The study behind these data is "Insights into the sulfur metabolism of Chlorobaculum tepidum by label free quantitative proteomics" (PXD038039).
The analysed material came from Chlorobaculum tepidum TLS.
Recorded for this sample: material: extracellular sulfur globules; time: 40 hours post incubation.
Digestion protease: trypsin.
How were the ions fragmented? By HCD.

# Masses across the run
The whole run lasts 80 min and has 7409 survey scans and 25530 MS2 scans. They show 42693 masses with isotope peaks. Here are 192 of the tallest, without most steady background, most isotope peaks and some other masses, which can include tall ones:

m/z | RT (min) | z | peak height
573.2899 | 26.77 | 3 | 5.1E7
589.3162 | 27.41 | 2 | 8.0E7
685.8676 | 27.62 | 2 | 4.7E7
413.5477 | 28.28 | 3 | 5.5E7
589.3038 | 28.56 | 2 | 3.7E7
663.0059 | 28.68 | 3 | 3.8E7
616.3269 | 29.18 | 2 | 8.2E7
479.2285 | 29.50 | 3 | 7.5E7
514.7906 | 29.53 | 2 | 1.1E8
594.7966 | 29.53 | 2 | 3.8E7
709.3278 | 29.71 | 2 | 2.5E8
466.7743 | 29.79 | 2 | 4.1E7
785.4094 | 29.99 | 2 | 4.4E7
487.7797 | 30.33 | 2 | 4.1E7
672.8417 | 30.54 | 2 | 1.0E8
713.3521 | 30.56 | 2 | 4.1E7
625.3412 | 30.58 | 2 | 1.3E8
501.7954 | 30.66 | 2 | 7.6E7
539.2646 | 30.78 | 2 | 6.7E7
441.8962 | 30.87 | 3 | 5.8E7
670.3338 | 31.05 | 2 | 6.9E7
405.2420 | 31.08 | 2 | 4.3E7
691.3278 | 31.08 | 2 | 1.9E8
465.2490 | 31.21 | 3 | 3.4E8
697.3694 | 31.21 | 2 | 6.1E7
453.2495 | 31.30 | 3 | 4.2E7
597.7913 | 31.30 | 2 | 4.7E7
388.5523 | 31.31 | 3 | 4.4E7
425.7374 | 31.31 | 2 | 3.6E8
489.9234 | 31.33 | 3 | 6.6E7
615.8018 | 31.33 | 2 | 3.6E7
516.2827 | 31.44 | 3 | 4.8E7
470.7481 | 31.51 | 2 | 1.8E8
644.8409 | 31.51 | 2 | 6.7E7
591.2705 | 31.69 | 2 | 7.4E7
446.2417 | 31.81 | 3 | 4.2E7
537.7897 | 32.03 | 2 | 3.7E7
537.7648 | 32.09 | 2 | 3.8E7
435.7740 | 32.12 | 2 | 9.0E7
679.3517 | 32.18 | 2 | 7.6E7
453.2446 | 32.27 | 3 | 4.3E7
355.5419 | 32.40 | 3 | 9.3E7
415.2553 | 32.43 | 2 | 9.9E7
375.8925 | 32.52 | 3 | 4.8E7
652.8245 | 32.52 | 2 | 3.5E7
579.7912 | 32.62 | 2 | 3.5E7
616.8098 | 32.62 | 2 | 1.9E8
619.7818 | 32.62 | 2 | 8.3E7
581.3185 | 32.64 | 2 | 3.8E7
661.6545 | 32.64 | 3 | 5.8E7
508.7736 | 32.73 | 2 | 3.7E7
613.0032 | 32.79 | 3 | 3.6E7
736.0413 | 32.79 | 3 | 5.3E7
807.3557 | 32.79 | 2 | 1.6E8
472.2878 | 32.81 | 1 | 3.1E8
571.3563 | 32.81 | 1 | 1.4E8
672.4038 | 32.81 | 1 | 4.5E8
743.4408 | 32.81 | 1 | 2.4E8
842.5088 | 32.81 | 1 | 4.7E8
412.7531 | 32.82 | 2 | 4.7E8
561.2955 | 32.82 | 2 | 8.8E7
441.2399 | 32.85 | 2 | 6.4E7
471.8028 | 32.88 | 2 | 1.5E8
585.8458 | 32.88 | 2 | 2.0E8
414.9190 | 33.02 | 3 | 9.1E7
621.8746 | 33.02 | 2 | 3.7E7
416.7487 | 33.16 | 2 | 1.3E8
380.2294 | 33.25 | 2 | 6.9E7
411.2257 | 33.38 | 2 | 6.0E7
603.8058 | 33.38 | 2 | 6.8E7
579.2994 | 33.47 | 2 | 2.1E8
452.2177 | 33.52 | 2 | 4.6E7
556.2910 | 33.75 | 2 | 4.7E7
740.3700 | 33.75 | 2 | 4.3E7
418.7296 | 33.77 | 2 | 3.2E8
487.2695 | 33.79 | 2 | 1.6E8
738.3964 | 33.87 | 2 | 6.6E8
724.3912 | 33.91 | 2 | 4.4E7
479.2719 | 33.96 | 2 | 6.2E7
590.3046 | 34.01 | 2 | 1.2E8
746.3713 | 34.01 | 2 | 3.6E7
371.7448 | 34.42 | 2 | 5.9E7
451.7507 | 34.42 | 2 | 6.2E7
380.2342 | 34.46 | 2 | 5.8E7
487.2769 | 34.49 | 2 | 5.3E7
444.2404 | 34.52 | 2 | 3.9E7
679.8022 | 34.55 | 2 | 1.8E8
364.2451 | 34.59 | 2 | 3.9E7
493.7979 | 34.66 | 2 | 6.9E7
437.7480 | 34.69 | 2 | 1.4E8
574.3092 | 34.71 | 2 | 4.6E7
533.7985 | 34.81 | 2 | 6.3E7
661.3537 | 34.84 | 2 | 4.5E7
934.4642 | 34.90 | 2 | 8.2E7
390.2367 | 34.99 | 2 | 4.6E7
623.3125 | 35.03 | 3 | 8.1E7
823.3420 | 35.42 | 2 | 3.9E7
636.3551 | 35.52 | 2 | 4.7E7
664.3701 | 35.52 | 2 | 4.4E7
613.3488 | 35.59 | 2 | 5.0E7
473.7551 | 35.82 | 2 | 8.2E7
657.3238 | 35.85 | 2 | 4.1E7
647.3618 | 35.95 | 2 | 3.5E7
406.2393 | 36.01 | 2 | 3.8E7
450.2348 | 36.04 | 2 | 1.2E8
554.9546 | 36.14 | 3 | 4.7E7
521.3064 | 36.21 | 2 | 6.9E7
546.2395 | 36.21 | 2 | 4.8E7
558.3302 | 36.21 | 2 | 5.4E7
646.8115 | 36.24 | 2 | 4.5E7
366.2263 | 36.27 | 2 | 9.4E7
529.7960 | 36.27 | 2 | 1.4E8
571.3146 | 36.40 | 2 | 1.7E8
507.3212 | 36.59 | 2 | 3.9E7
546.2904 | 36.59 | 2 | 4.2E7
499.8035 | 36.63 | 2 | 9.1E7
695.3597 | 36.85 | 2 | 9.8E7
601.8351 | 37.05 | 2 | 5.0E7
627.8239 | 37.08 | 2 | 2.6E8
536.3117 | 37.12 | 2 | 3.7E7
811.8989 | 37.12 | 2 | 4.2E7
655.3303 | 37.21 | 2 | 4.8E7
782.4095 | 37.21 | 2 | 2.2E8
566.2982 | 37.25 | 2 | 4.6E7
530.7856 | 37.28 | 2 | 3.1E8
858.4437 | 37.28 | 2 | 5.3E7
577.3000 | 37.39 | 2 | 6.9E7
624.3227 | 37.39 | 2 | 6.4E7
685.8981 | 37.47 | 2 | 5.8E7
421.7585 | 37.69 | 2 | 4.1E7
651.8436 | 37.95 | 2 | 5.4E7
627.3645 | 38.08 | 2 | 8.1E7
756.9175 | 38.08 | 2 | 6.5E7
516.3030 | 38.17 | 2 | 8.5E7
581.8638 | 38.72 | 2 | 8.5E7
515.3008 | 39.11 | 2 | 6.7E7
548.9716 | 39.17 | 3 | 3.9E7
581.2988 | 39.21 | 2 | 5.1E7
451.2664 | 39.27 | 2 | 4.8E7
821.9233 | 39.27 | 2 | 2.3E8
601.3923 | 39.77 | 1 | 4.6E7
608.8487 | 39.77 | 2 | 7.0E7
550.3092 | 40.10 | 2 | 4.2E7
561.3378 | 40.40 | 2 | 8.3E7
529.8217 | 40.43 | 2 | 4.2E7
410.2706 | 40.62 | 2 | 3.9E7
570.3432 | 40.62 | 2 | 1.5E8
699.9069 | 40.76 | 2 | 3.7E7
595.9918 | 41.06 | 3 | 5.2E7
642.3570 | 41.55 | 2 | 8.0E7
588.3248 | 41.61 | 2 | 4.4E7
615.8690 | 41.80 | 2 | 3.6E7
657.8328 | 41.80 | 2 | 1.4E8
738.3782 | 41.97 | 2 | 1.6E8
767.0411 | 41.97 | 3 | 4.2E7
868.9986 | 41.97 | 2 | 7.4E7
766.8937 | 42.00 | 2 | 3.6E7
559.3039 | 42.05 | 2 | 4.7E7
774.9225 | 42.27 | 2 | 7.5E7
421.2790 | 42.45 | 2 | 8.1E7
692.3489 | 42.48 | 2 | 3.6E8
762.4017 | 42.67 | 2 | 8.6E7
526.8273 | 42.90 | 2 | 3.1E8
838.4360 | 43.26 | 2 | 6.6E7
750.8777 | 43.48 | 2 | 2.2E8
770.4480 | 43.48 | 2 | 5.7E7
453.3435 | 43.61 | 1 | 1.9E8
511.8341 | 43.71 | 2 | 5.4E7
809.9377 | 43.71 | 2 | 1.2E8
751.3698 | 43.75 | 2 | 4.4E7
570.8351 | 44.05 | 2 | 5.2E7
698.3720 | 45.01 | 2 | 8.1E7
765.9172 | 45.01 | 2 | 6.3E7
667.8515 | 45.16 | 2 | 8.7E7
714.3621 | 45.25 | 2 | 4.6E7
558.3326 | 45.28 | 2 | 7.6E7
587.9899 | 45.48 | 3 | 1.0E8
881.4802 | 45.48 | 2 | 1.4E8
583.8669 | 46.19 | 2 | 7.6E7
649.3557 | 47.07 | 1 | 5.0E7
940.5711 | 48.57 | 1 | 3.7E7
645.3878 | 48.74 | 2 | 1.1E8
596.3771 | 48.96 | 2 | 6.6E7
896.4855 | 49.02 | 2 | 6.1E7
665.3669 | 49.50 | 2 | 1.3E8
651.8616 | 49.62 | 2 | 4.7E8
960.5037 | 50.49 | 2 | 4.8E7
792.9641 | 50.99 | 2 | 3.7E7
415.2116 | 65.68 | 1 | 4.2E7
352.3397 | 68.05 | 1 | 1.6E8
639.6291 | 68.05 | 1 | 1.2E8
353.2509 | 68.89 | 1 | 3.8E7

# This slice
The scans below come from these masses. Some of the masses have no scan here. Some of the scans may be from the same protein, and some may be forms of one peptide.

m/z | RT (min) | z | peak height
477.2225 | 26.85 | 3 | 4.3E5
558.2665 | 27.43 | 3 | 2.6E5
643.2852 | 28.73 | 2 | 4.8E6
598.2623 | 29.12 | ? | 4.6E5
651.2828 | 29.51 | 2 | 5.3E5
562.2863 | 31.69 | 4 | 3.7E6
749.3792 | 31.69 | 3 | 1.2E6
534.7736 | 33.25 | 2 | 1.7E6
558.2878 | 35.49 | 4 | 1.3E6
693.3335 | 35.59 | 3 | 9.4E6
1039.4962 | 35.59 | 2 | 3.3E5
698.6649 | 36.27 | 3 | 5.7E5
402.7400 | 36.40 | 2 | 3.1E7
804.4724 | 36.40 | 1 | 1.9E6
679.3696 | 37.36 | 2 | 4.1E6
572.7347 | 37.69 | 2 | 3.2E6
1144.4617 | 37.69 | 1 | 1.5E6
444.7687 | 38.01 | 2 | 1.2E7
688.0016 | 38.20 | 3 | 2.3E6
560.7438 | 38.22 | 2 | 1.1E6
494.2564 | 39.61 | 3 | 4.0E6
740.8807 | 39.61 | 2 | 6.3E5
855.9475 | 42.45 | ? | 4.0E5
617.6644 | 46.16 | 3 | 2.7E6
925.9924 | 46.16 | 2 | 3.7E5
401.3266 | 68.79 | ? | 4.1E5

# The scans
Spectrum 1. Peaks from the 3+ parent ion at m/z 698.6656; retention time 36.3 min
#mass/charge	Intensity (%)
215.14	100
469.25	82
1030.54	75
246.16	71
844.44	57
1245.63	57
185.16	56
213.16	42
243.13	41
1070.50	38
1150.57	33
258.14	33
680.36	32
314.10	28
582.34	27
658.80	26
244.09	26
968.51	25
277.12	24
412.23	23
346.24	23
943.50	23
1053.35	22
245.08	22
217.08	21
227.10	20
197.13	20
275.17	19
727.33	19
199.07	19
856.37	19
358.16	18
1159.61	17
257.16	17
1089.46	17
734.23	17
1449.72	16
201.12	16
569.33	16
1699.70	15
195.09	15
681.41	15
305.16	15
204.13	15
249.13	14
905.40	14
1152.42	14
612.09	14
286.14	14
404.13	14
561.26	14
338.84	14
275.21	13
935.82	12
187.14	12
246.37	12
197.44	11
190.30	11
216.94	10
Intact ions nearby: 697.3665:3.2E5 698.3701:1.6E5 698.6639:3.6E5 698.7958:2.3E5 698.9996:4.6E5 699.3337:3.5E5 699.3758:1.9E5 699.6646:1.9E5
Top hit: LEDESAGFSQSVM[+31.9898]VIGHQK
Assignment confidence: 90%
Source protein: Acetyl-coenzyme A carboxylase carboxyl transferase subunit alpha (accA, Q8KG09)
Interpreted peaks:
| m/z | ion |
|---|---|
| 215.14 | a(2) |
| 243.13 | b(2) |
| 257.16 | y(2)-H2O |
| 258.14 | y(2)-NH3 |
| 275.17 | y(2) |
| 358.16 | b(3) |
| 412.23 | y(3) |
| 469.25 | y(4) |
| 582.34 | y(5) |
| 681.41 | y(6) |
| 844.44 | y(7) |
| 943.50 | y(8) |
| 1030.54 | y(9) |
| 1245.63 | y(11) |
| 1449.72 | y(13) |

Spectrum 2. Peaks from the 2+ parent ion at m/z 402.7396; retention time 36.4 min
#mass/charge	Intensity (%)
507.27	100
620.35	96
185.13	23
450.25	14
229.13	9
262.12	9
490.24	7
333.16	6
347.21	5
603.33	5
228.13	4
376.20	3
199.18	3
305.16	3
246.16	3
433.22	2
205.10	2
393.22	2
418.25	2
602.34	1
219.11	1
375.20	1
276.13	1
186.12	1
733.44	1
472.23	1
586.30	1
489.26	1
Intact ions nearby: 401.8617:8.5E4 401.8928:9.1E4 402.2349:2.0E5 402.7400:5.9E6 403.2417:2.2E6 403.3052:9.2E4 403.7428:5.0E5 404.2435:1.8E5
Top hit: AIIGGFAR
Assignment confidence: 99%
Source protein: Acetyl-coenzyme A carboxylase carboxyl transferase subunit alpha (accA, Q8KG09)
Interpreted peaks:
| m/z | ion |
|---|---|
| 185.13 | b(2) |
| 205.10 | int. GF |
| 219.11 | int. FA |
| 228.13 | int. IGG |
| 229.13 | y(2)-NH3 |
| 246.16 | y(2) |
| 262.12 | int. GGF |
| 276.13 | int. GFA |
| 333.16 | int. GGFA |
| 375.20 | int. IGGF |
| 376.20 | y(3)-NH3 |
| 393.22 | y(3) |
| 433.22 | y(4)-NH3 |
| 450.25 | y(4) |
| 490.24 | y(5)-NH3 |
| 507.27 | y(5) |
| 603.33 | y(6)-NH3 |
| 620.35 | y(6) |
| 733.44 | y(7) |

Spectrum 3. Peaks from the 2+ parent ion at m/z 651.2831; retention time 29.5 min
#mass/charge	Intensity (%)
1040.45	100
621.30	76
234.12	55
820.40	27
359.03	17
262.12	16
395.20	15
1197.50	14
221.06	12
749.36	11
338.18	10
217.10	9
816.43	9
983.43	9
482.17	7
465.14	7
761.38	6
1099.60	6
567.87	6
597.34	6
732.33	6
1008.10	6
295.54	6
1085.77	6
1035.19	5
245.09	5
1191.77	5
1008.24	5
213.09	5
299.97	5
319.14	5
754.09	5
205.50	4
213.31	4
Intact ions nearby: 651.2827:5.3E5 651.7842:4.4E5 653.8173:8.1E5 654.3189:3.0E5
Top hit: NFGM[+31.9898]AQPEGYR
Assignment confidence: 90%
Source protein: Acetyl-coenzyme A carboxylase carboxyl transferase subunit alpha (accA, Q8KG09)
Interpreted peaks:
| m/z | ion |
|---|---|
| 221.06 | int. GM[+31.9898] |
| 234.12 | a(2) |
| 245.09 | b(2)-NH3 |
| 262.12 | b(2) |
| 319.14 | b(3) |
| 338.18 | y(2) |
| 395.20 | y(3) |
| 465.14 | b(4)-NH3 |
| 482.17 | b(4) |
| 621.30 | y(5) |
| 732.33 | y(6)-NH3 |
| 749.36 | y(6) |
| 820.40 | y(7) |
| 983.43 | y(8) |
| 1040.45 | y(9) |

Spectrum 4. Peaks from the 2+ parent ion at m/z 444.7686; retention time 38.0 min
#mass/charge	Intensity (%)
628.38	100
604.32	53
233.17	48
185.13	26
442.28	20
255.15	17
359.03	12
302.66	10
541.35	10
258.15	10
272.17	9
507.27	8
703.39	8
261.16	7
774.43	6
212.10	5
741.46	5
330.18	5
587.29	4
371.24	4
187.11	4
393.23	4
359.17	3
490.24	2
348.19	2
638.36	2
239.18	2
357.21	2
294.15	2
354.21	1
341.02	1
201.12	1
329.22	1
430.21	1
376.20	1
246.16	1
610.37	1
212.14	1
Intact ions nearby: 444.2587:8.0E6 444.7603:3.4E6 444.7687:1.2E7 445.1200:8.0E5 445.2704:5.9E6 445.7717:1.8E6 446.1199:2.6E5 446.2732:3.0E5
Top hit: FISVAVPR
Assignment confidence: 99%
Source protein: Large ribosomal subunit protein uL5 (rplE, Q8KAI4)
Interpreted peaks:
| m/z | ion |
|---|---|
| 187.11 | int. SV |
| 201.12 | int. IS |
| 233.17 | a(2) |
| 255.15 | y(2)-NH3 |
| 258.15 | int. SVA |
| 261.16 | b(2) |
| 272.17 | y(2) |
| 330.18 | b(3)-H2O |
| 348.19 | b(3) |
| 354.21 | y(3)-NH3 |
| 357.21 | int. SVAV |
| 371.24 | y(3) |
| 442.28 | y(4) |
| 541.35 | y(5) |
| 610.37 | y(6)-H2O |
| 628.38 | y(6) |
| 741.46 | y(7) |
Further peaks fit a co-eluting peptide: LAVPNFAR, 2+, precursor 444.26. Ions: b(2) 185.13, y(2) 246.16, y(3) 393.23, y(4) 507.27, y(5) 604.32, y(6) 703.39, y(7) 774.43

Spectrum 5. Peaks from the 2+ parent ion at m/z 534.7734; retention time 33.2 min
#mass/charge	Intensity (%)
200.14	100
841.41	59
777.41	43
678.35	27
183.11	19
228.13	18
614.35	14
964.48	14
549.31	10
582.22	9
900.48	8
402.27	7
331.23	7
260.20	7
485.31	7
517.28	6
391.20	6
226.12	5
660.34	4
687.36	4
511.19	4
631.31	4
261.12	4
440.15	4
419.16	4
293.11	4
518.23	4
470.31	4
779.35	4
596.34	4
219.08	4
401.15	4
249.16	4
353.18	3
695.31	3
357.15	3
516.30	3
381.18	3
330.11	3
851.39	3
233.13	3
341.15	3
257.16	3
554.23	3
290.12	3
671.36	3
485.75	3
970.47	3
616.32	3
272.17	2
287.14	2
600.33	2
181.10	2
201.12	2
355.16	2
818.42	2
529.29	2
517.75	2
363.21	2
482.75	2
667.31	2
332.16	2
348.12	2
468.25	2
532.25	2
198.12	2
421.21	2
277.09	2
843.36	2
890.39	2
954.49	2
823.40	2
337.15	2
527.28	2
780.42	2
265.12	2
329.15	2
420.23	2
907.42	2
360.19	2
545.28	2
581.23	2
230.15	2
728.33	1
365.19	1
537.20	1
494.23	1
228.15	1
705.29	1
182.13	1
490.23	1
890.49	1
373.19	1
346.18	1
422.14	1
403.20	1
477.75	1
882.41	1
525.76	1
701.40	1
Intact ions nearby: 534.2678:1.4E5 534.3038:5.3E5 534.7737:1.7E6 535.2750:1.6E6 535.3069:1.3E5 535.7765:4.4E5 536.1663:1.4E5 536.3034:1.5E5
Top hit: NLYEM[+15.9949]AALK
Assignment confidence: 99%
Source protein: Acetyl-coenzyme A carboxylase carboxyl transferase subunit alpha (accA, Q8KG09)
Interpreted peaks:
| m/z | ion |
|---|---|
| 200.14 | a(2) |
| 219.08 | int. M[+15.9949]A |
| 228.13 | b(2) |
| 260.20 | y(2) |
| 265.12 | int. YE-CO |
| 277.09 | int. EM[+15.9949] |
| 290.12 | int. M[+15.9949]AA |
| 293.11 | int. YE |
| 330.11 | int. EM[+15.9949]A-H2O |
| 331.23 | y(3) |
| 348.12 | int. EM[+15.9949]A |
| 363.21 | a(3) |
| 373.19 | b(3)-H2O |
| 391.20 | b(3) |
| 402.27 | y(4) |
| 403.20 | int. M[+15.9949]AAL |
| 419.16 | int. EM[+15.9949]AA |
| 421.21 | y(7)^2 |
| 422.14 | int. YEM[+15.9949]-H2O |
| 440.15 | int. YEM[+15.9949] |
| 477.75 | y(8)^2 |
| 485.31 | y(5)-CH4SO |
| 511.19 | int. YEM[+15.9949]A |
| 525.76 | precursor-H2O^2 |
| 549.31 | y(5) |
| 614.35 | y(6)-CH4SO |
| 660.34 | y(6)-H2O |
| 678.35 | y(6) |
| 777.41 | y(7)-CH4SO |
| 823.40 | y(7)-H2O |
| 841.41 | y(7) |
| 954.49 | y(8) |

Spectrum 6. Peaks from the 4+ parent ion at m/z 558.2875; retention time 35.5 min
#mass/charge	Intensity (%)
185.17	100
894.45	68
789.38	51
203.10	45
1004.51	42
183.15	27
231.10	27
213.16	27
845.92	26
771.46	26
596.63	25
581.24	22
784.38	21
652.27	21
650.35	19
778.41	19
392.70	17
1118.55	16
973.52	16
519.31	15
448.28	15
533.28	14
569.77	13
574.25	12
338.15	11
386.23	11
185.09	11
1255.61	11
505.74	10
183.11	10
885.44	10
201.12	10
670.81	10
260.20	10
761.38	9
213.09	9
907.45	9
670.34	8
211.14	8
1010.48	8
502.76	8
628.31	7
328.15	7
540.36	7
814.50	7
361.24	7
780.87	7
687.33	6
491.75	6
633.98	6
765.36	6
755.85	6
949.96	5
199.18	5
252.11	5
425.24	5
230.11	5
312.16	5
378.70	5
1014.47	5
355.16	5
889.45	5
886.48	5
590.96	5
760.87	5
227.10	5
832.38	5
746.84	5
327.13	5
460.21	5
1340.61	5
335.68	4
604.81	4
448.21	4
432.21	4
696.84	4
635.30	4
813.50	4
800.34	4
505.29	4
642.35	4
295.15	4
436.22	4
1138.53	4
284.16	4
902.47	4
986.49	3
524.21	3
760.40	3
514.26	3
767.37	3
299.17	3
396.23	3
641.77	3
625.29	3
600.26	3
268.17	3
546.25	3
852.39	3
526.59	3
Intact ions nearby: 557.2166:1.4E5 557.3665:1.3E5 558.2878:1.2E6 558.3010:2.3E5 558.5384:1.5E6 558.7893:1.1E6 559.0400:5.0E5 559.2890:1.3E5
Top hit: IVTEPLGGAHHNPEQMASTLK
Assignment confidence: 99%
Source protein: Acetyl-coenzyme A carboxylase carboxyl transferase subunit alpha (accA, Q8KG09)
Interpreted peaks:
| m/z | ion |
|---|---|
| 183.11 | int. VT-H2O |
| 183.15 | int. PL-CO |
| 185.17 | a(2) |
| 201.12 | int. VT |
| 203.10 | int. TE-CO |
| 211.14 | int. PL |
| 213.09 | int. TE-H2O |
| 213.16 | b(2) |
| 227.10 | int. EP |
| 231.10 | int. TE |
| 252.11 | int. HN |
| 260.20 | y(2) |
| 268.17 | int. PLG |
| 299.17 | int. LGGA |
| 328.15 | int. TEP |
| 355.16 | int. PEQ |
| 361.24 | y(3) |
| 396.23 | int. PLGGA |
| 425.24 | b(4)-H2O |
| 448.28 | y(4) |
| 460.21 | int. AHHN |
| 502.76 | y(9)^2 |
| 519.31 | y(5) |
| 526.59 | y(15)^3 |
| 533.28 | int. PLGGAH |
| 596.63 | y(17)^3 |
| 604.81 | b(12)-H2O^2 |
| 628.31 | y(11)^2 |
| 650.35 | y(6) |
| 696.84 | y(12)^2 |
| 760.40 | y(7)-H2O |
| 760.87 | y(14)^2 |
| 761.38 | y(7)-NH3 |
| 778.41 | y(7) |
| 780.87 | y(15)-NH3^2 |
| 789.38 | y(15)^2 |
| 845.92 | y(16)^2 |
| 885.44 | y(17)-H2O^2 |
| 889.45 | y(8)-H2O |
| 894.45 | y(17)^2 |
| 907.45 | y(8) |
| 949.96 | y(18)-H2O^2 |
| 986.49 | y(9)-H2O |
| 1004.51 | y(9) |
| 1118.55 | y(10) |
| 1255.61 | y(11) |

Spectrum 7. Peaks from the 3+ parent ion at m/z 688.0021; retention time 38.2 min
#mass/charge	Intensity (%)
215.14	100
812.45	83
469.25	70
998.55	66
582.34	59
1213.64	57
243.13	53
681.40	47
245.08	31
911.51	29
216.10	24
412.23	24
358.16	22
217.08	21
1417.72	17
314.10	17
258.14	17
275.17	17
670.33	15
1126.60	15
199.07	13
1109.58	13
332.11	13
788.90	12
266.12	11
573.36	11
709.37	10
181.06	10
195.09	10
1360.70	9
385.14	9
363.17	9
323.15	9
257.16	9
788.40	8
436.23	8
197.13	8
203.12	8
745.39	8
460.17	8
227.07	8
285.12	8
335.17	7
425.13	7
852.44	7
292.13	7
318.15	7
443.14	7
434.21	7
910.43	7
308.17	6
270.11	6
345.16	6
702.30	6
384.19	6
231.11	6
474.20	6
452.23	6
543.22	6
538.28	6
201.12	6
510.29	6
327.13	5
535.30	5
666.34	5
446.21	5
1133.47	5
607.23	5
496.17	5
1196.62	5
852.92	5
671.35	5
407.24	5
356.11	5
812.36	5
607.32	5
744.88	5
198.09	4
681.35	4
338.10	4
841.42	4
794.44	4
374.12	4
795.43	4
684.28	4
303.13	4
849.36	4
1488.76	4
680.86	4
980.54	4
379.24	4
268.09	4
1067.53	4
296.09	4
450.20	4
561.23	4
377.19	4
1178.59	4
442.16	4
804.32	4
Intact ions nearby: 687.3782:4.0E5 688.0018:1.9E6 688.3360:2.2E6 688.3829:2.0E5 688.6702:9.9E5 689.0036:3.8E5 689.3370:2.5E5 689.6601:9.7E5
Compared with scan 1, this peptide measures about 31.99 Da lighter. Recurring here: scan 1's b(2), b(3), y(2), y(3), y(4), y(5) and y(6). Shifted by that mass: scan 1's y(7) to 812.45, y(8) to 911.51, y(9) to 998.55, y(11) to 1213.64, y(13) to 1417.72.
Top hit: LEDESAGFSQSVMVIGHQK
Assignment confidence: 99%
Source protein: Acetyl-coenzyme A carboxylase carboxyl transferase subunit alpha (accA, Q8KG09)
Interpreted peaks:
| m/z | ion |
|---|---|
| 195.09 | int. GH |
| 198.09 | int. SQ-H2O |
| 199.07 | int. ES-H2O |
| 203.12 | int. VM-CO |
| 215.14 | a(2) |
| 216.10 | int. SQ |
| 217.08 | int. ES |
| 227.07 | int. ED-H2O |
| 231.11 | int. VM |
| 243.13 | b(2) |
| 245.08 | int. ED |
| 257.16 | y(2)-H2O |
| 258.14 | y(2)-NH3 |
| 266.12 | int. HQ |
| 275.17 | y(2) |
| 285.12 | int. SQS-H2O |
| 292.13 | int. GFS |
| 303.13 | int. SQS |
| 308.17 | int. IGH |
| 314.10 | int. DES-H2O |
| 318.15 | int. SVM |
| 323.15 | int. GHQ |
| 332.11 | int. DES |
| 345.16 | int. FSQ-H2O |
| 356.11 | int. EDE-H2O |
| 358.16 | b(3) |
| 363.17 | int. FSQ |
| 374.12 | int. EDE |
| 407.24 | int. VIGH |
| 412.23 | y(3) |
| 436.23 | int. IGHQ |
| 446.21 | int. QSVM |
| 450.20 | int. FSQS |
| 452.23 | y(4)-NH3 |
| 469.25 | y(4) |
| 582.34 | y(5) |
| 607.32 | y(11)^2 |
| 680.86 | y(12)^2 |
| 681.40 | y(6) |
| 684.28 | b(7)-H2O |
| 702.30 | b(7) |
| 709.37 | y(13)^2 |
| 744.88 | y(14)^2 |
| 745.39 | y(14)^2 M+1 |
| 788.40 | y(15)^2 |
| 788.90 | y(15)^2 M+1 |
| 812.45 | y(7) |
| 849.36 | b(8) |
| 852.92 | y(16)^2 |
| 910.43 | y(17)^2 |
| 911.51 | y(8) |
| 980.54 | y(9)-H2O |
| 998.55 | y(9) |
| 1109.58 | y(10)-NH3 |
| 1126.60 | y(10) |
| 1133.47 | b(11)-H2O |
| 1196.62 | y(11)-NH3 |
| 1213.64 | y(11) |
| 1360.70 | y(12) |
| 1417.72 | y(13) |
| 1488.76 | y(14) |

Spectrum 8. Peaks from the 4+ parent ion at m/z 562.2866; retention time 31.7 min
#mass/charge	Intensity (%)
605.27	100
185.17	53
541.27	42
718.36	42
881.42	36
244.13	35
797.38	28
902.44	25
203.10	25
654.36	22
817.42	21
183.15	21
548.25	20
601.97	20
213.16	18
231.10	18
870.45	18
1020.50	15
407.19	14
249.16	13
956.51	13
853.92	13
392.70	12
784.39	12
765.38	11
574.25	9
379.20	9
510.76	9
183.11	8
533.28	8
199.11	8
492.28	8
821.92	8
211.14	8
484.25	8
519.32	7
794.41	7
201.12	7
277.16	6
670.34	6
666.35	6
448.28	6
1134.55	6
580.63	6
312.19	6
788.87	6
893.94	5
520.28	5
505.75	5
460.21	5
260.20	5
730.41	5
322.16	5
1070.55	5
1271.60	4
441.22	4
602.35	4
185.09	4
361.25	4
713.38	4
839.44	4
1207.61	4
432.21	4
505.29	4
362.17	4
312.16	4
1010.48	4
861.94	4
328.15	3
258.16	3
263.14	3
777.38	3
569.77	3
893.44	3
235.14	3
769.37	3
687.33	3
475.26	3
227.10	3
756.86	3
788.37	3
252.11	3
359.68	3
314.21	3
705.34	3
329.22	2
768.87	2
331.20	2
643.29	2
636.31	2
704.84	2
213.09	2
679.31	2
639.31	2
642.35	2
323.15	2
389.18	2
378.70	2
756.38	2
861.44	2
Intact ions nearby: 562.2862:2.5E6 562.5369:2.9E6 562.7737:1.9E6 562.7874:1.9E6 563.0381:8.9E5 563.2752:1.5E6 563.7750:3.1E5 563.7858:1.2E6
Against scan 6, this peptide measures about 16.00 Da heavier. Recurring here: scan 6's b(2), y(2), y(3), y(4) and y(5). Moved by the same mass, divided by the ion's charge: scan 6's y(6) to 666.35, y(7) to 794.41, y(9) to 1020.50, y(9)^2 to 510.76, y(10) to 1134.55.
Top hit: IVTEPLGGAHHNPEQM[+15.9949]ASTLK
Assignment confidence: 99%
Source protein: Acetyl-coenzyme A carboxylase carboxyl transferase subunit alpha (accA, Q8KG09)
Interpreted peaks:
| m/z | ion |
|---|---|
| 185.17 | a(2) |
| 213.16 | b(2) |
| 260.20 | y(2) |
| 314.21 | b(3) |
| 323.15 | int. GGAH |
| 328.15 | int. TEP |
| 361.25 | y(3) |
| 448.28 | y(4) |
| 460.21 | int. AHHN |
| 510.76 | y(9)^2 |
| 519.32 | y(5) |
| 533.28 | int. PLGGAH |
| 601.97 | y(17)^3 |
| 602.35 | y(6)-CH4SO |
| 636.31 | y(11)^2 |
| 666.35 | y(6) |
| 704.84 | y(12)^2 |
| 705.34 | y(12)^2 M+1 |
| 718.36 | b(14)-NH3^2 |
| 730.41 | y(7)-CH4SO |
| 765.38 | y(15)-CH4SO^2 |
| 768.87 | y(14)^2 |
| 769.37 | y(14)^2 M+1 |
| 777.38 | y(7)-NH3 |
| 788.37 | y(15)-H2O^2 |
| 788.87 | y(15)-NH3^2 |
| 794.41 | y(7) |
| 797.38 | y(15)^2 |
| 821.92 | y(16)-CH4SO^2 |
| 853.92 | y(16)^2 |
| 870.45 | y(17)-CH4SO^2 |
| 893.44 | y(17)-H2O^2 |
| 893.94 | y(17)-NH3^2 |
| 902.44 | y(17)^2 |
| 956.51 | y(9)-CH4SO |
| 1020.50 | y(9) |
| 1070.55 | y(10)-CH4SO |
| 1134.55 | y(10) |
| 1207.61 | y(11)-CH4SO |
| 1271.60 | y(11) |

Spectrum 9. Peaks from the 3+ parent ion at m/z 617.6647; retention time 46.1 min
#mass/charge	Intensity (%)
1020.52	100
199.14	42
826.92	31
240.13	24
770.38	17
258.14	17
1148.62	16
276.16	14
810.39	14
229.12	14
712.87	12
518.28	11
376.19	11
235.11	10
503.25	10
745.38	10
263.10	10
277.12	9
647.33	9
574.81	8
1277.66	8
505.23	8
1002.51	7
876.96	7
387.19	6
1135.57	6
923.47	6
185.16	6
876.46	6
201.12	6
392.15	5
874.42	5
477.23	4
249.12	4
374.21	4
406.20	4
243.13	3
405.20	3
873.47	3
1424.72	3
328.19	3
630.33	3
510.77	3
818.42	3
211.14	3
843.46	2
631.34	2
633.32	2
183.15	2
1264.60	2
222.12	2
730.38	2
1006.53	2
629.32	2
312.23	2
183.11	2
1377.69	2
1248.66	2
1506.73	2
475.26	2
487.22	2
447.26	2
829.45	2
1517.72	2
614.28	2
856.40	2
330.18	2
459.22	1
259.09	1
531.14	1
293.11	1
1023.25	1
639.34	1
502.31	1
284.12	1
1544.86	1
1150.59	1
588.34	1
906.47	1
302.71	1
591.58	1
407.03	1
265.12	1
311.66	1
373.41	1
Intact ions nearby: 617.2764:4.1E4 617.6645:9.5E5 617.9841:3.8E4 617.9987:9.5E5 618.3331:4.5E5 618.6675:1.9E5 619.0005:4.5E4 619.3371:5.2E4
Top hit: VVLDFEKPLYELEEK
Assignment confidence: 99%
Source protein: Acetyl-coenzyme A carboxylase carboxyl transferase subunit alpha (accA, Q8KG09)
Interpreted peaks:
| m/z | ion |
|---|---|
| 183.15 | int. PL-CO |
| 199.14 | b(2) |
| 201.12 | int. LD-CO |
| 211.14 | int. PL |
| 229.12 | int. LD |
| 235.11 | int. DF-CO |
| 243.13 | int. EL |
| 249.12 | int. FE-CO |
| 258.14 | y(2)-H2O |
| 259.09 | int. EE |
| 263.10 | int. DF |
| 265.12 | int. YE-CO |
| 276.16 | y(2) |
| 277.12 | int. FE |
| 293.11 | int. YE |
| 312.23 | b(3) |
| 328.19 | int. VLD |
| 374.21 | int. PLY |
| 376.19 | int. LDF |
| 387.19 | y(3)-H2O |
| 392.15 | int. DFE |
| 405.20 | y(3) |
| 406.20 | int. LYE |
| 475.26 | int. VLDF |
| 502.31 | int. KPLY |
| 503.25 | int. PLYE |
| 505.23 | int. LDFE |
| 510.77 | y(8)^2 |
| 518.28 | y(4) |
| 574.81 | y(9)^2 |
| 629.32 | y(5)-H2O |
| 630.33 | y(10)-H2O^2 |
| 639.34 | y(10)^2 |
| 647.33 | y(5) |
| 712.87 | y(11)^2 |
| 745.38 | int. PLYELE |
| 770.38 | y(12)^2 |
| 810.39 | y(6) |
| 818.42 | y(13)-NH3^2 |
| 826.92 | y(13)^2 |
| 876.46 | y(14)^2 |
| 876.96 | y(14)^2 M+1 |
| 923.47 | y(7) |
| 1002.51 | y(8)-H2O |
| 1020.52 | y(8) |
| 1148.62 | y(9) |
| 1277.66 | y(10) |
| 1424.72 | y(11) |

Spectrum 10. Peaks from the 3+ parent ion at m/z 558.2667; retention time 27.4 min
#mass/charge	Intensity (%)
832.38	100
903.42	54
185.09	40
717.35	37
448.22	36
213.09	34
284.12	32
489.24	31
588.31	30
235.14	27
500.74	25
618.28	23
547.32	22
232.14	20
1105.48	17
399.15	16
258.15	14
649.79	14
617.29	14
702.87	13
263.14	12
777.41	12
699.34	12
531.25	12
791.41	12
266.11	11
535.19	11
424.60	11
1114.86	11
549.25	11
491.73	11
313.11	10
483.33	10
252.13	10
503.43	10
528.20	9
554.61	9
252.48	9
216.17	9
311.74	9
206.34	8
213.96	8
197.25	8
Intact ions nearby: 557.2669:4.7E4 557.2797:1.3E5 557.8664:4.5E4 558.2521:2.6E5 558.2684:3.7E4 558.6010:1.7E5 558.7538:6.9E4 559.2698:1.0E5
Top hit: VYLKSGEVDSM[+15.9949]SEGR
Assignment confidence: 90%
Source protein: Acetyl-coenzyme A carboxylase carboxyl transferase subunit alpha (accA, Q8KG09)
Interpreted peaks:
| m/z | ion |
|---|---|
| 232.14 | y(2) |
| 235.14 | a(2) |
| 263.14 | b(2) |
| 448.22 | y(4) |
| 531.25 | y(5)-CH4SO |
| 618.28 | y(6)-CH4SO |
| 777.41 | b(7) |
| 832.38 | y(8)-CH4SO |
| 1105.48 | y(11)-CH4SO |

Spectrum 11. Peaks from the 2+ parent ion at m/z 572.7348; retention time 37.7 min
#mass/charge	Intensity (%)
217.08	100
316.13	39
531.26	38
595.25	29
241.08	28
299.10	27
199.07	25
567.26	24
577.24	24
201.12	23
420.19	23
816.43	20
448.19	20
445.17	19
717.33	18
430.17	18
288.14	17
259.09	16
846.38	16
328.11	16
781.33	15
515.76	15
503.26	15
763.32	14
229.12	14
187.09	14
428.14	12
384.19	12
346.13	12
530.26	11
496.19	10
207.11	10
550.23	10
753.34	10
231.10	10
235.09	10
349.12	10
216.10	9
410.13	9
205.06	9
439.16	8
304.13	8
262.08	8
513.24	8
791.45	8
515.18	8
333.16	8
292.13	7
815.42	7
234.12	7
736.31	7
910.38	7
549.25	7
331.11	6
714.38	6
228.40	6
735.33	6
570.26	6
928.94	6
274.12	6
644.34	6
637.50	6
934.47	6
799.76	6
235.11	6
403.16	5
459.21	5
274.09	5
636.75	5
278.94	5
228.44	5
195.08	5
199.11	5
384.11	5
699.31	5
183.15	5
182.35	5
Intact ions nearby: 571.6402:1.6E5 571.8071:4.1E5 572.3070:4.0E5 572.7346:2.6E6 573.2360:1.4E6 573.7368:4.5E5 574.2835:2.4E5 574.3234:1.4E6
Top hit: FSGM[+15.9949]GVWEES
Assignment confidence: 99%
Source protein: Acetyl-coenzyme A carboxylase carboxyl transferase subunit alpha (accA, Q8KG09)
Interpreted peaks:
| m/z | ion |
|---|---|
| 207.11 | a(2) |
| 217.08 | y(2)-H2O |
| 235.09 | y(2) |
| 235.11 | b(2) |
| 262.08 | int. GM[+15.9949]G |
| 274.12 | b(3)-H2O |
| 292.13 | b(3) |
| 304.13 | int. M[+15.9949]GV |
| 346.13 | y(3)-H2O |
| 349.12 | int. SGM[+15.9949]G |
| 439.16 | b(4) |
| 445.17 | int. WEE |
| 496.19 | b(5) |
| 531.26 | b(6)-CH4SO |
| 567.26 | a(6) |
| 577.24 | b(6)-H2O |
| 595.25 | b(6) |
| 717.33 | b(7)-CH4SO |
| 753.34 | a(7) |
| 763.32 | b(7)-H2O |
| 781.33 | b(7) |
| 846.38 | b(8)-CH4SO |
| 910.38 | b(8) |

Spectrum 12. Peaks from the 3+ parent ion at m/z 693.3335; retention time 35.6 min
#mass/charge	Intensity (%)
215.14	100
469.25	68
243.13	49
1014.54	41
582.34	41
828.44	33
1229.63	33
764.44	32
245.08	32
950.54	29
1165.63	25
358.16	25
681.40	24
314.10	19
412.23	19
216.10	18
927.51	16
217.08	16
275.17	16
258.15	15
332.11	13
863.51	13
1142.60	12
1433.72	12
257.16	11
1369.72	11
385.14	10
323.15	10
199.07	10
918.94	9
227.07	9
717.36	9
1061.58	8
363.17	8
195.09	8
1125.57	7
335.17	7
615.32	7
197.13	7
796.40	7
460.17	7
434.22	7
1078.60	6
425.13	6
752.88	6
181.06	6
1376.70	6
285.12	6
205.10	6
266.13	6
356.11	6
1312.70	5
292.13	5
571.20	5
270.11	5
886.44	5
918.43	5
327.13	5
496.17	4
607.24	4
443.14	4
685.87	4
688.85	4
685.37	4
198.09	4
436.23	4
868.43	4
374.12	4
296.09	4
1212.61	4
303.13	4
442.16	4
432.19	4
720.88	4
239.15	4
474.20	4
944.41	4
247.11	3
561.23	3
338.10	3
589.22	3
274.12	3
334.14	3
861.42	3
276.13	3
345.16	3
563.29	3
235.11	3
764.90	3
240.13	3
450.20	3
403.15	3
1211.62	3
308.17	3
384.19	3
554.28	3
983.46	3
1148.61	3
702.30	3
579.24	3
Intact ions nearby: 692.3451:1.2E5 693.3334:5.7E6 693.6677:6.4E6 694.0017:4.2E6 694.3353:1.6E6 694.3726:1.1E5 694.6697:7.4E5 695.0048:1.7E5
Relative to scan 7, the neutral mass is about 15.99 Da heavier. The peaks in common include scan 7's b(2), b(3), b(7), y(2), y(3), y(4), y(5) and y(6). Moved by the same mass: scan 7's y(7) to 828.44, y(8) to 927.51, y(9) to 1014.54, y(10) to 1142.60, y(11) to 1229.63.
Top hit: LEDESAGFSQSVM[+15.9949]VIGHQK
Assignment confidence: 99%
Source protein: Acetyl-coenzyme A carboxylase carboxyl transferase subunit alpha (accA, Q8KG09)
Interpreted peaks:
| m/z | ion |
|---|---|
| 195.09 | int. GH |
| 198.09 | int. SQ-H2O |
| 199.07 | int. ES-H2O |
| 205.10 | int. GF |
| 215.14 | a(2) |
| 216.10 | int. SQ |
| 217.08 | int. ES |
| 227.07 | int. ED-H2O |
| 235.11 | int. FS |
| 243.13 | b(2) |
| 245.08 | int. ED |
| 247.11 | int. VM[+15.9949] |
| 257.16 | y(2)-H2O |
| 258.15 | y(2)-NH3 |
| 266.13 | int. HQ |
| 274.12 | int. GFS-H2O |
| 275.17 | y(2) |
| 276.13 | int. AGF |
| 285.12 | int. SQS-H2O |
| 292.13 | int. GFS |
| 303.13 | int. SQS |
| 308.17 | int. IGH |
| 314.10 | int. DES-H2O |
| 323.15 | int. GHQ |
| 332.11 | int. DES |
| 334.14 | int. SVM[+15.9949] |
| 345.16 | int. FSQ-H2O |
| 356.11 | int. EDE-H2O |
| 358.16 | b(3) |
| 363.17 | int. FSQ |
| 374.12 | int. EDE |
| 403.15 | int. DESA |
| 412.23 | y(3) |
| 436.23 | int. IGHQ |
| 450.20 | int. FSQS |
| 469.25 | y(4) |
| 563.29 | y(10)-NH3^2 |
| 582.34 | y(5) |
| 615.32 | y(11)^2 |
| 681.40 | y(6) |
| 685.37 | y(13)-CH4SO^2 |
| 685.87 | y(13)-CH4SO^2 M+1 |
| 688.85 | y(12)^2 |
| 702.30 | b(7) |
| 717.36 | y(13)^2 |
| 720.88 | y(14)-CH4SO^2 |
| 752.88 | y(14)^2 |
| 764.44 | y(7)-CH4SO |
| 796.40 | y(15)^2 |
| 828.44 | y(7) |
| 863.51 | y(8)-CH4SO |
| 886.44 | y(17)-CH4SO^2 |
| 918.43 | y(17)^2 |
| 918.94 | y(17)^2 M+1 |
| 927.51 | y(8) |
| 950.54 | y(9)-CH4SO |
| 1014.54 | y(9) |
| 1078.60 | y(10)-CH4SO |
| 1125.57 | y(10)-NH3 |
| 1142.60 | y(10) |
| 1165.63 | y(11)-CH4SO |
| 1211.62 | y(11)-H2O |
| 1212.61 | y(11)-NH3 |
| 1229.63 | y(11) |
| 1312.70 | y(12)-CH4SO |
| 1369.72 | y(13)-CH4SO |
| 1376.70 | y(12) |
| 1433.72 | y(13) |

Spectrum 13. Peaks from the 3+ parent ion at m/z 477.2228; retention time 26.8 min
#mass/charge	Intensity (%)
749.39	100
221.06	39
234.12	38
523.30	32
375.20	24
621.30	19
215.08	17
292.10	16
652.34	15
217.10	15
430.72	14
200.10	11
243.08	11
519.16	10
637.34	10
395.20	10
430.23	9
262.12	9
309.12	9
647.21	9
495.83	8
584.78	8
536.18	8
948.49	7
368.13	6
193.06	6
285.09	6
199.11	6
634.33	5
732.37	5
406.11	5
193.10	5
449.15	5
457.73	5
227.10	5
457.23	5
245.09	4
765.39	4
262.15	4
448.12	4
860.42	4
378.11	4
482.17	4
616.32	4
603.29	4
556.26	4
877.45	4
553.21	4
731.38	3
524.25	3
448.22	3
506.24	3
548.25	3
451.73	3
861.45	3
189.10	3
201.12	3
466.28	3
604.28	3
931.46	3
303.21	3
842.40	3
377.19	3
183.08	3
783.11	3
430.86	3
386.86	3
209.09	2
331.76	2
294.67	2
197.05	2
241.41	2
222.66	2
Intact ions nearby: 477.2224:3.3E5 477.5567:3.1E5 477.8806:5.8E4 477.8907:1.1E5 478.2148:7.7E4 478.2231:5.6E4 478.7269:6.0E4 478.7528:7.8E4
Against scan 3, the neutral mass is about 128.09 Da heavier. Shared peaks include that scan's b(2) and b(4). Moved by the same mass: that scan's y(2) to 466.28 (y(3) here), y(3) to 523.30 (y(4) here), y(5) to 749.39 (y(6) here), y(6) to 877.45 (y(7) here), y(7) to 948.49 (y(8) here).
Top hit: NFGM[+31.9898]AQPEGYRK
Assignment confidence: 90%
Source protein: Acetyl-coenzyme A carboxylase carboxyl transferase subunit alpha (accA, Q8KG09)
Interpreted peaks:
| m/z | ion |
|---|---|
| 193.06 | int. GM[+31.9898]-CO |
| 199.11 | int. PE-CO |
| 200.10 | int. AQ |
| 209.09 | int. PE-H2O |
| 221.06 | int. GM[+31.9898] |
| 227.10 | int. PE |
| 234.12 | a(2) |
| 245.09 | b(2)-NH3 |
| 262.12 | b(2) |
| 262.15 | y(4)^2 |
| 292.10 | int. GM[+31.9898]A |
| 303.21 | y(2) |
| 368.13 | int. FGM[+31.9898] |
| 375.20 | y(6)^2 |
| 377.19 | int. GYR |
| 430.23 | y(7)-H2O^2 |
| 430.72 | y(7)-NH3^2 |
| 466.28 | y(3) |
| 482.17 | b(4) |
| 506.24 | int. EGYR |
| 523.30 | y(4) |
| 536.18 | b(5)-NH3 |
| 553.21 | b(5) |
| 556.26 | y(9)^2 |
| 584.78 | y(10)^2 |
| 603.29 | int. PEGYR |
| 634.33 | y(5)-H2O |
| 652.34 | y(5) |
| 731.38 | y(6)-H2O |
| 732.37 | y(6)-NH3 |
| 749.39 | y(6) |
| 860.42 | y(7)-NH3 |
| 877.45 | y(7) |
| 931.46 | y(8)-NH3 |
| 948.49 | y(8) |

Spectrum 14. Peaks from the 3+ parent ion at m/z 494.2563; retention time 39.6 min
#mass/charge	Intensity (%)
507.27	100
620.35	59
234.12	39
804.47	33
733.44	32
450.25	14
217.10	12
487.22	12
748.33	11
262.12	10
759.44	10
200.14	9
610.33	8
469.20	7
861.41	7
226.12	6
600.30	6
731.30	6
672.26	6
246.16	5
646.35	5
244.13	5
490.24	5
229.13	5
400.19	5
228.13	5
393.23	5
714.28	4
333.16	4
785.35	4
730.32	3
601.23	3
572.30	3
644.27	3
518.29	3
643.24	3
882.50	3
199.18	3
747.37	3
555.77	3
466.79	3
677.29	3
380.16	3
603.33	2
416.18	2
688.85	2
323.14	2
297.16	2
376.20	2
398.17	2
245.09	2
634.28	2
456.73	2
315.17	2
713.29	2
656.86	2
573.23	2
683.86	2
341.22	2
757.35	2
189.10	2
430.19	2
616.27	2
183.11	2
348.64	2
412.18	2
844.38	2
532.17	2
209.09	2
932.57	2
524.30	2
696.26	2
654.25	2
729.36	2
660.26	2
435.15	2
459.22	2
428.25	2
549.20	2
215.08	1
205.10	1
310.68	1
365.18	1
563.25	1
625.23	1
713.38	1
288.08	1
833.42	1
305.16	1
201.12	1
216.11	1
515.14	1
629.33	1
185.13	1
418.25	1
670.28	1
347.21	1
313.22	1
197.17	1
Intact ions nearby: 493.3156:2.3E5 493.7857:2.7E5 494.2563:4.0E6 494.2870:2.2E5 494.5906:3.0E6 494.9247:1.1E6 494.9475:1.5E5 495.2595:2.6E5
Relative to scan 2, this peptide measures about 676.28 Da heavier. The peaks in common include scan 2's y(2), y(3), y(4), y(5), y(6) and y(7). Moved by the same mass: that scan's b(2) to 861.41 (b(8) here).
Top hit: NFGDDKAIIGGFAR
Assignment confidence: 99%
Source protein: Acetyl-coenzyme A carboxylase carboxyl transferase subunit alpha (accA, Q8KG09)
Interpreted peaks:
| m/z | ion |
|---|---|
| 185.13 | int. AI |
| 200.14 | int. KA |
| 205.10 | int. FG |
| 228.13 | int. IGG |
| 229.13 | y(2)-NH3 |
| 234.12 | a(2) |
| 244.13 | int. DK |
| 245.09 | b(2)-NH3 |
| 246.16 | y(2) |
| 262.12 | b(2) |
| 288.08 | int. GDD |
| 310.68 | y(6)^2 |
| 313.22 | int. KAI |
| 315.17 | int. DKA |
| 333.16 | int. GGFA |
| 341.22 | int. IIGG |
| 376.20 | y(3)-NH3 |
| 393.23 | y(3) |
| 416.18 | int. GDDK |
| 428.25 | int. DKAI |
| 430.19 | int. DDKA |
| 435.15 | int. FGDD |
| 450.25 | y(4) |
| 466.79 | y(9)^2 |
| 490.24 | y(5)-NH3 |
| 507.27 | y(5) |
| 524.30 | y(10)^2 |
| 532.17 | b(5)-NH3 |
| 549.20 | b(5) |
| 603.33 | y(6)-NH3 |
| 610.33 | y(12)^2 |
| 620.35 | y(6) |
| 660.26 | b(6)-NH3 |
| 677.29 | b(6) |
| 683.86 | y(13)^2 |
| 730.32 | b(7)-H2O |
| 731.30 | b(7)-NH3 |
| 733.44 | y(7) |
| 748.33 | b(7) |
| 804.47 | y(8) |
| 833.42 | a(8) |
| 844.38 | b(8)-NH3 |
| 861.41 | b(8) |
| 932.57 | y(9) |

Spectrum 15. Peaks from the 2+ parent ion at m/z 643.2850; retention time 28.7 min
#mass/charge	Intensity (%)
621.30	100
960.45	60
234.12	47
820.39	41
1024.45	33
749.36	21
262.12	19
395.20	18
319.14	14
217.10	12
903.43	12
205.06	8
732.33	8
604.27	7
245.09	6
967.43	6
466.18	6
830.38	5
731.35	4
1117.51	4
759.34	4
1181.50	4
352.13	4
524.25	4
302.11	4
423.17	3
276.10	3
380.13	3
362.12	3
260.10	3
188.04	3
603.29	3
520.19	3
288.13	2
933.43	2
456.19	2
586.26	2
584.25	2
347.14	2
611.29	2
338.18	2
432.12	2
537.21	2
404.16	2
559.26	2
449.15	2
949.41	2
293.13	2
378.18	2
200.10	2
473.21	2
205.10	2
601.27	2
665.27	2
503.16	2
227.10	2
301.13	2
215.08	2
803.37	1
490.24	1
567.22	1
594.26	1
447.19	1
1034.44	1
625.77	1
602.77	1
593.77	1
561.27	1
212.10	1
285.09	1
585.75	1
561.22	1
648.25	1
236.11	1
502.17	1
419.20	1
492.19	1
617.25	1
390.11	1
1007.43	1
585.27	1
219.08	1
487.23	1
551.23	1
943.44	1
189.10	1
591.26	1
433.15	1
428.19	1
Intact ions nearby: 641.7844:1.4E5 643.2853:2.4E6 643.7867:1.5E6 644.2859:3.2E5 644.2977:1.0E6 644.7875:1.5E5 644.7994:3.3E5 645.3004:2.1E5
Relative to scan 3, this peptide measures about 16.00 Da lighter. Shared peaks include scan 3's b(2), b(3), y(2), y(3), y(5), y(6) and y(7). Moved by the same mass: that scan's b(4) to 466.18, y(8) to 967.43, y(9) to 1024.45.
Top hit: NFGM[+15.9949]AQPEGYR
Assignment confidence: 99%
Source protein: Acetyl-coenzyme A carboxylase carboxyl transferase subunit alpha (accA, Q8KG09)
Interpreted peaks:
| m/z | ion |
|---|---|
| 200.10 | int. AQ |
| 205.06 | int. GM[+15.9949] |
| 205.10 | int. FG |
| 219.08 | int. M[+15.9949]A |
| 227.10 | int. PE |
| 234.12 | a(2) |
| 245.09 | b(2)-NH3 |
| 262.12 | b(2) |
| 276.10 | int. GM[+15.9949]A |
| 301.13 | b(3)-H2O |
| 302.11 | b(3)-NH3 |
| 319.14 | b(3) |
| 338.18 | y(2) |
| 347.14 | int. M[+15.9949]AQ |
| 352.13 | int. FGM[+15.9949] |
| 378.18 | y(3)-NH3 |
| 395.20 | y(3) |
| 404.16 | int. GM[+15.9949]AQ |
| 423.17 | int. FGM[+15.9949]A |
| 447.19 | int. PEGY |
| 449.15 | b(4)-NH3 |
| 466.18 | b(4) |
| 473.21 | b(5)-CH4SO |
| 520.19 | b(5)-NH3 |
| 524.25 | y(4) |
| 537.21 | b(5) |
| 586.26 | y(10)^2 |
| 601.27 | b(6)-CH4SO |
| 603.29 | y(5)-H2O |
| 604.27 | y(5)-NH3 |
| 611.29 | precursor-CH4SO^2 |
| 621.30 | y(5) |
| 648.25 | b(6)-NH3 |
| 665.27 | b(6) |
| 731.35 | y(6)-H2O |
| 732.33 | y(6)-NH3 |
| 749.36 | y(6) |
| 803.37 | y(7)-NH3 |
| 820.39 | y(7) |
| 903.43 | y(8)-CH4SO |
| 949.41 | y(8)-H2O |
| 960.45 | y(9)-CH4SO |
| 967.43 | y(8) |
| 1007.43 | y(9)-NH3 |
| 1024.45 | y(9) |

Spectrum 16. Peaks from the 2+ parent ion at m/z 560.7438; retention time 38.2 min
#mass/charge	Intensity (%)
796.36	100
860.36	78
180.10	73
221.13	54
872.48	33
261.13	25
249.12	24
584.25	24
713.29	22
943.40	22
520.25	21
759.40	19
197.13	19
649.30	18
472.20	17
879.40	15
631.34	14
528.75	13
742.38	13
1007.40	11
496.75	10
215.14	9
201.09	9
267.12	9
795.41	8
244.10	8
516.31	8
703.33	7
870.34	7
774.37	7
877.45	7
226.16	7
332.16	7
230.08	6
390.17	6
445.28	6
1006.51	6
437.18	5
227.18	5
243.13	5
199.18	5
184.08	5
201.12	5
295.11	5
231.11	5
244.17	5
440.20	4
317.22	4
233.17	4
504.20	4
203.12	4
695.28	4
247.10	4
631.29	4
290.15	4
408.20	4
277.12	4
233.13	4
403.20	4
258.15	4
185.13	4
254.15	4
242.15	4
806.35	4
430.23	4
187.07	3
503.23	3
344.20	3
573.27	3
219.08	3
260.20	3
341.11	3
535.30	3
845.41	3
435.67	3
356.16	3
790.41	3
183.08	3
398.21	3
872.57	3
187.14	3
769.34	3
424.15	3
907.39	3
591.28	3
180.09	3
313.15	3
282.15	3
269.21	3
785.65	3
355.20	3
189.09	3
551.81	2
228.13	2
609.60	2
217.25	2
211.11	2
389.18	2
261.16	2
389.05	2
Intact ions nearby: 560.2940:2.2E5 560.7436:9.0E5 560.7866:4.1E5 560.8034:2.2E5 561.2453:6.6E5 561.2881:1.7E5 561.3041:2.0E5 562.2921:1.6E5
Top hit: IM[+15.9949]FEFM[+15.9949]DR
Assignment confidence: 99%
Source protein: Large ribosomal subunit protein uL5 (rplE, Q8KAI4)
Interpreted peaks:
| m/z | ion |
|---|---|
| 197.13 | b(2)-CH4SO |
| 233.13 | a(2) |
| 261.13 | b(2) |
| 290.15 | y(2) |
| 344.20 | b(3)-CH4SO |
| 408.20 | b(3) |
| 437.18 | y(3) |
| 472.20 | y(7)-CH4SO^2 |
| 504.20 | y(7)^2 |
| 520.25 | y(4)-CH4SO |
| 528.75 | precursor-CH4SO^2 |
| 584.25 | y(4) |
| 649.30 | y(5)-CH4SO |
| 695.28 | y(5)-H2O |
| 713.29 | y(5) |
| 796.36 | y(6)-CH4SO |
| 860.36 | y(6) |
| 943.40 | y(7)-CH4SO |
| 1007.40 | y(7) |
Further peaks fit a co-eluting peptide: TFLQDAGAGLK, 2+, precursor 560.80. Ions: b(2) 249.12, y(2) 260.20, y(3) 317.22, y(5) 445.28, y(6) 516.31, y(7) 631.34, y(8) 759.40, y(9) 872.48

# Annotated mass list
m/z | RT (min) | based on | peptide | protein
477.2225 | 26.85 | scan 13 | NFGM[+31.9898]AQPEGYRK | accA
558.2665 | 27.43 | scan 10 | VYLKSGEVDSM[+15.9949]SEGR | accA
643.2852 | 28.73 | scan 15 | NFGM[+15.9949]AQPEGYR | accA
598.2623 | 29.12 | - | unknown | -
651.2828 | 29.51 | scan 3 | NFGM[+31.9898]AQPEGYR | accA
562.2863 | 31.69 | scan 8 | IVTEPLGGAHHNPEQM[+15.9949]ASTLK | accA
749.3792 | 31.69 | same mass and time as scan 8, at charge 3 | IVTEPLGGAHHNPEQM[+15.9949]ASTLK | accA
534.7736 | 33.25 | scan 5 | NLYEM[+15.9949]AALK | accA
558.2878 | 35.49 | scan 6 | IVTEPLGGAHHNPEQMASTLK | accA
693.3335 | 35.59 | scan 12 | LEDESAGFSQSVM[+15.9949]VIGHQK | accA
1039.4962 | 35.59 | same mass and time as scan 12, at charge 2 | LEDESAGFSQSVM[+15.9949]VIGHQK | accA
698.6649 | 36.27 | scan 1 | LEDESAGFSQSVM[+31.9898]VIGHQK | accA
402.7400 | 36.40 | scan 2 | AIIGGFAR | accA
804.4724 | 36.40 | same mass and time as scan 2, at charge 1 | AIIGGFAR | accA
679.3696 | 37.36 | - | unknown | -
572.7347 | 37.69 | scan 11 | FSGM[+15.9949]GVWEES | accA
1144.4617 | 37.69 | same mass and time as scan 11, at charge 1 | FSGM[+15.9949]GVWEES | accA
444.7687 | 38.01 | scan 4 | FISVAVPR | rplE
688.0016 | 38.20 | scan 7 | LEDESAGFSQSVMVIGHQK | accA
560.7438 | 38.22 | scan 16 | IM[+15.9949]FEFM[+15.9949]DR | rplE
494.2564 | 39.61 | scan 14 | NFGDDKAIIGGFAR | accA
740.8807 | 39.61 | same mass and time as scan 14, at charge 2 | NFGDDKAIIGGFAR | accA
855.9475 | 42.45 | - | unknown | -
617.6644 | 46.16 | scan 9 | VVLDFEKPLYELEEK | accA
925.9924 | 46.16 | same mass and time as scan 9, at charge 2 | VVLDFEKPLYELEEK | accA
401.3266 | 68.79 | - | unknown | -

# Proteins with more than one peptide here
- Scans 1, 2, 3, 5, 6, 7, 8, 9, 10, 11, 12, 13, 14 and 15: 10 peptides of Acetyl-coenzyme A carboxylase carboxyl transferase subunit alpha (accA, Q8KG09). These scans cover residues 5-19, 25-39, 100-132, 143-154, 196-204, 279-299 and 325-334 of its 334 residues.
- Scans 4 and 16: 2 peptides of Large ribosomal subunit protein uL5 (rplE, Q8KAI4). These scans cover residues 96-111 of its 183 residues.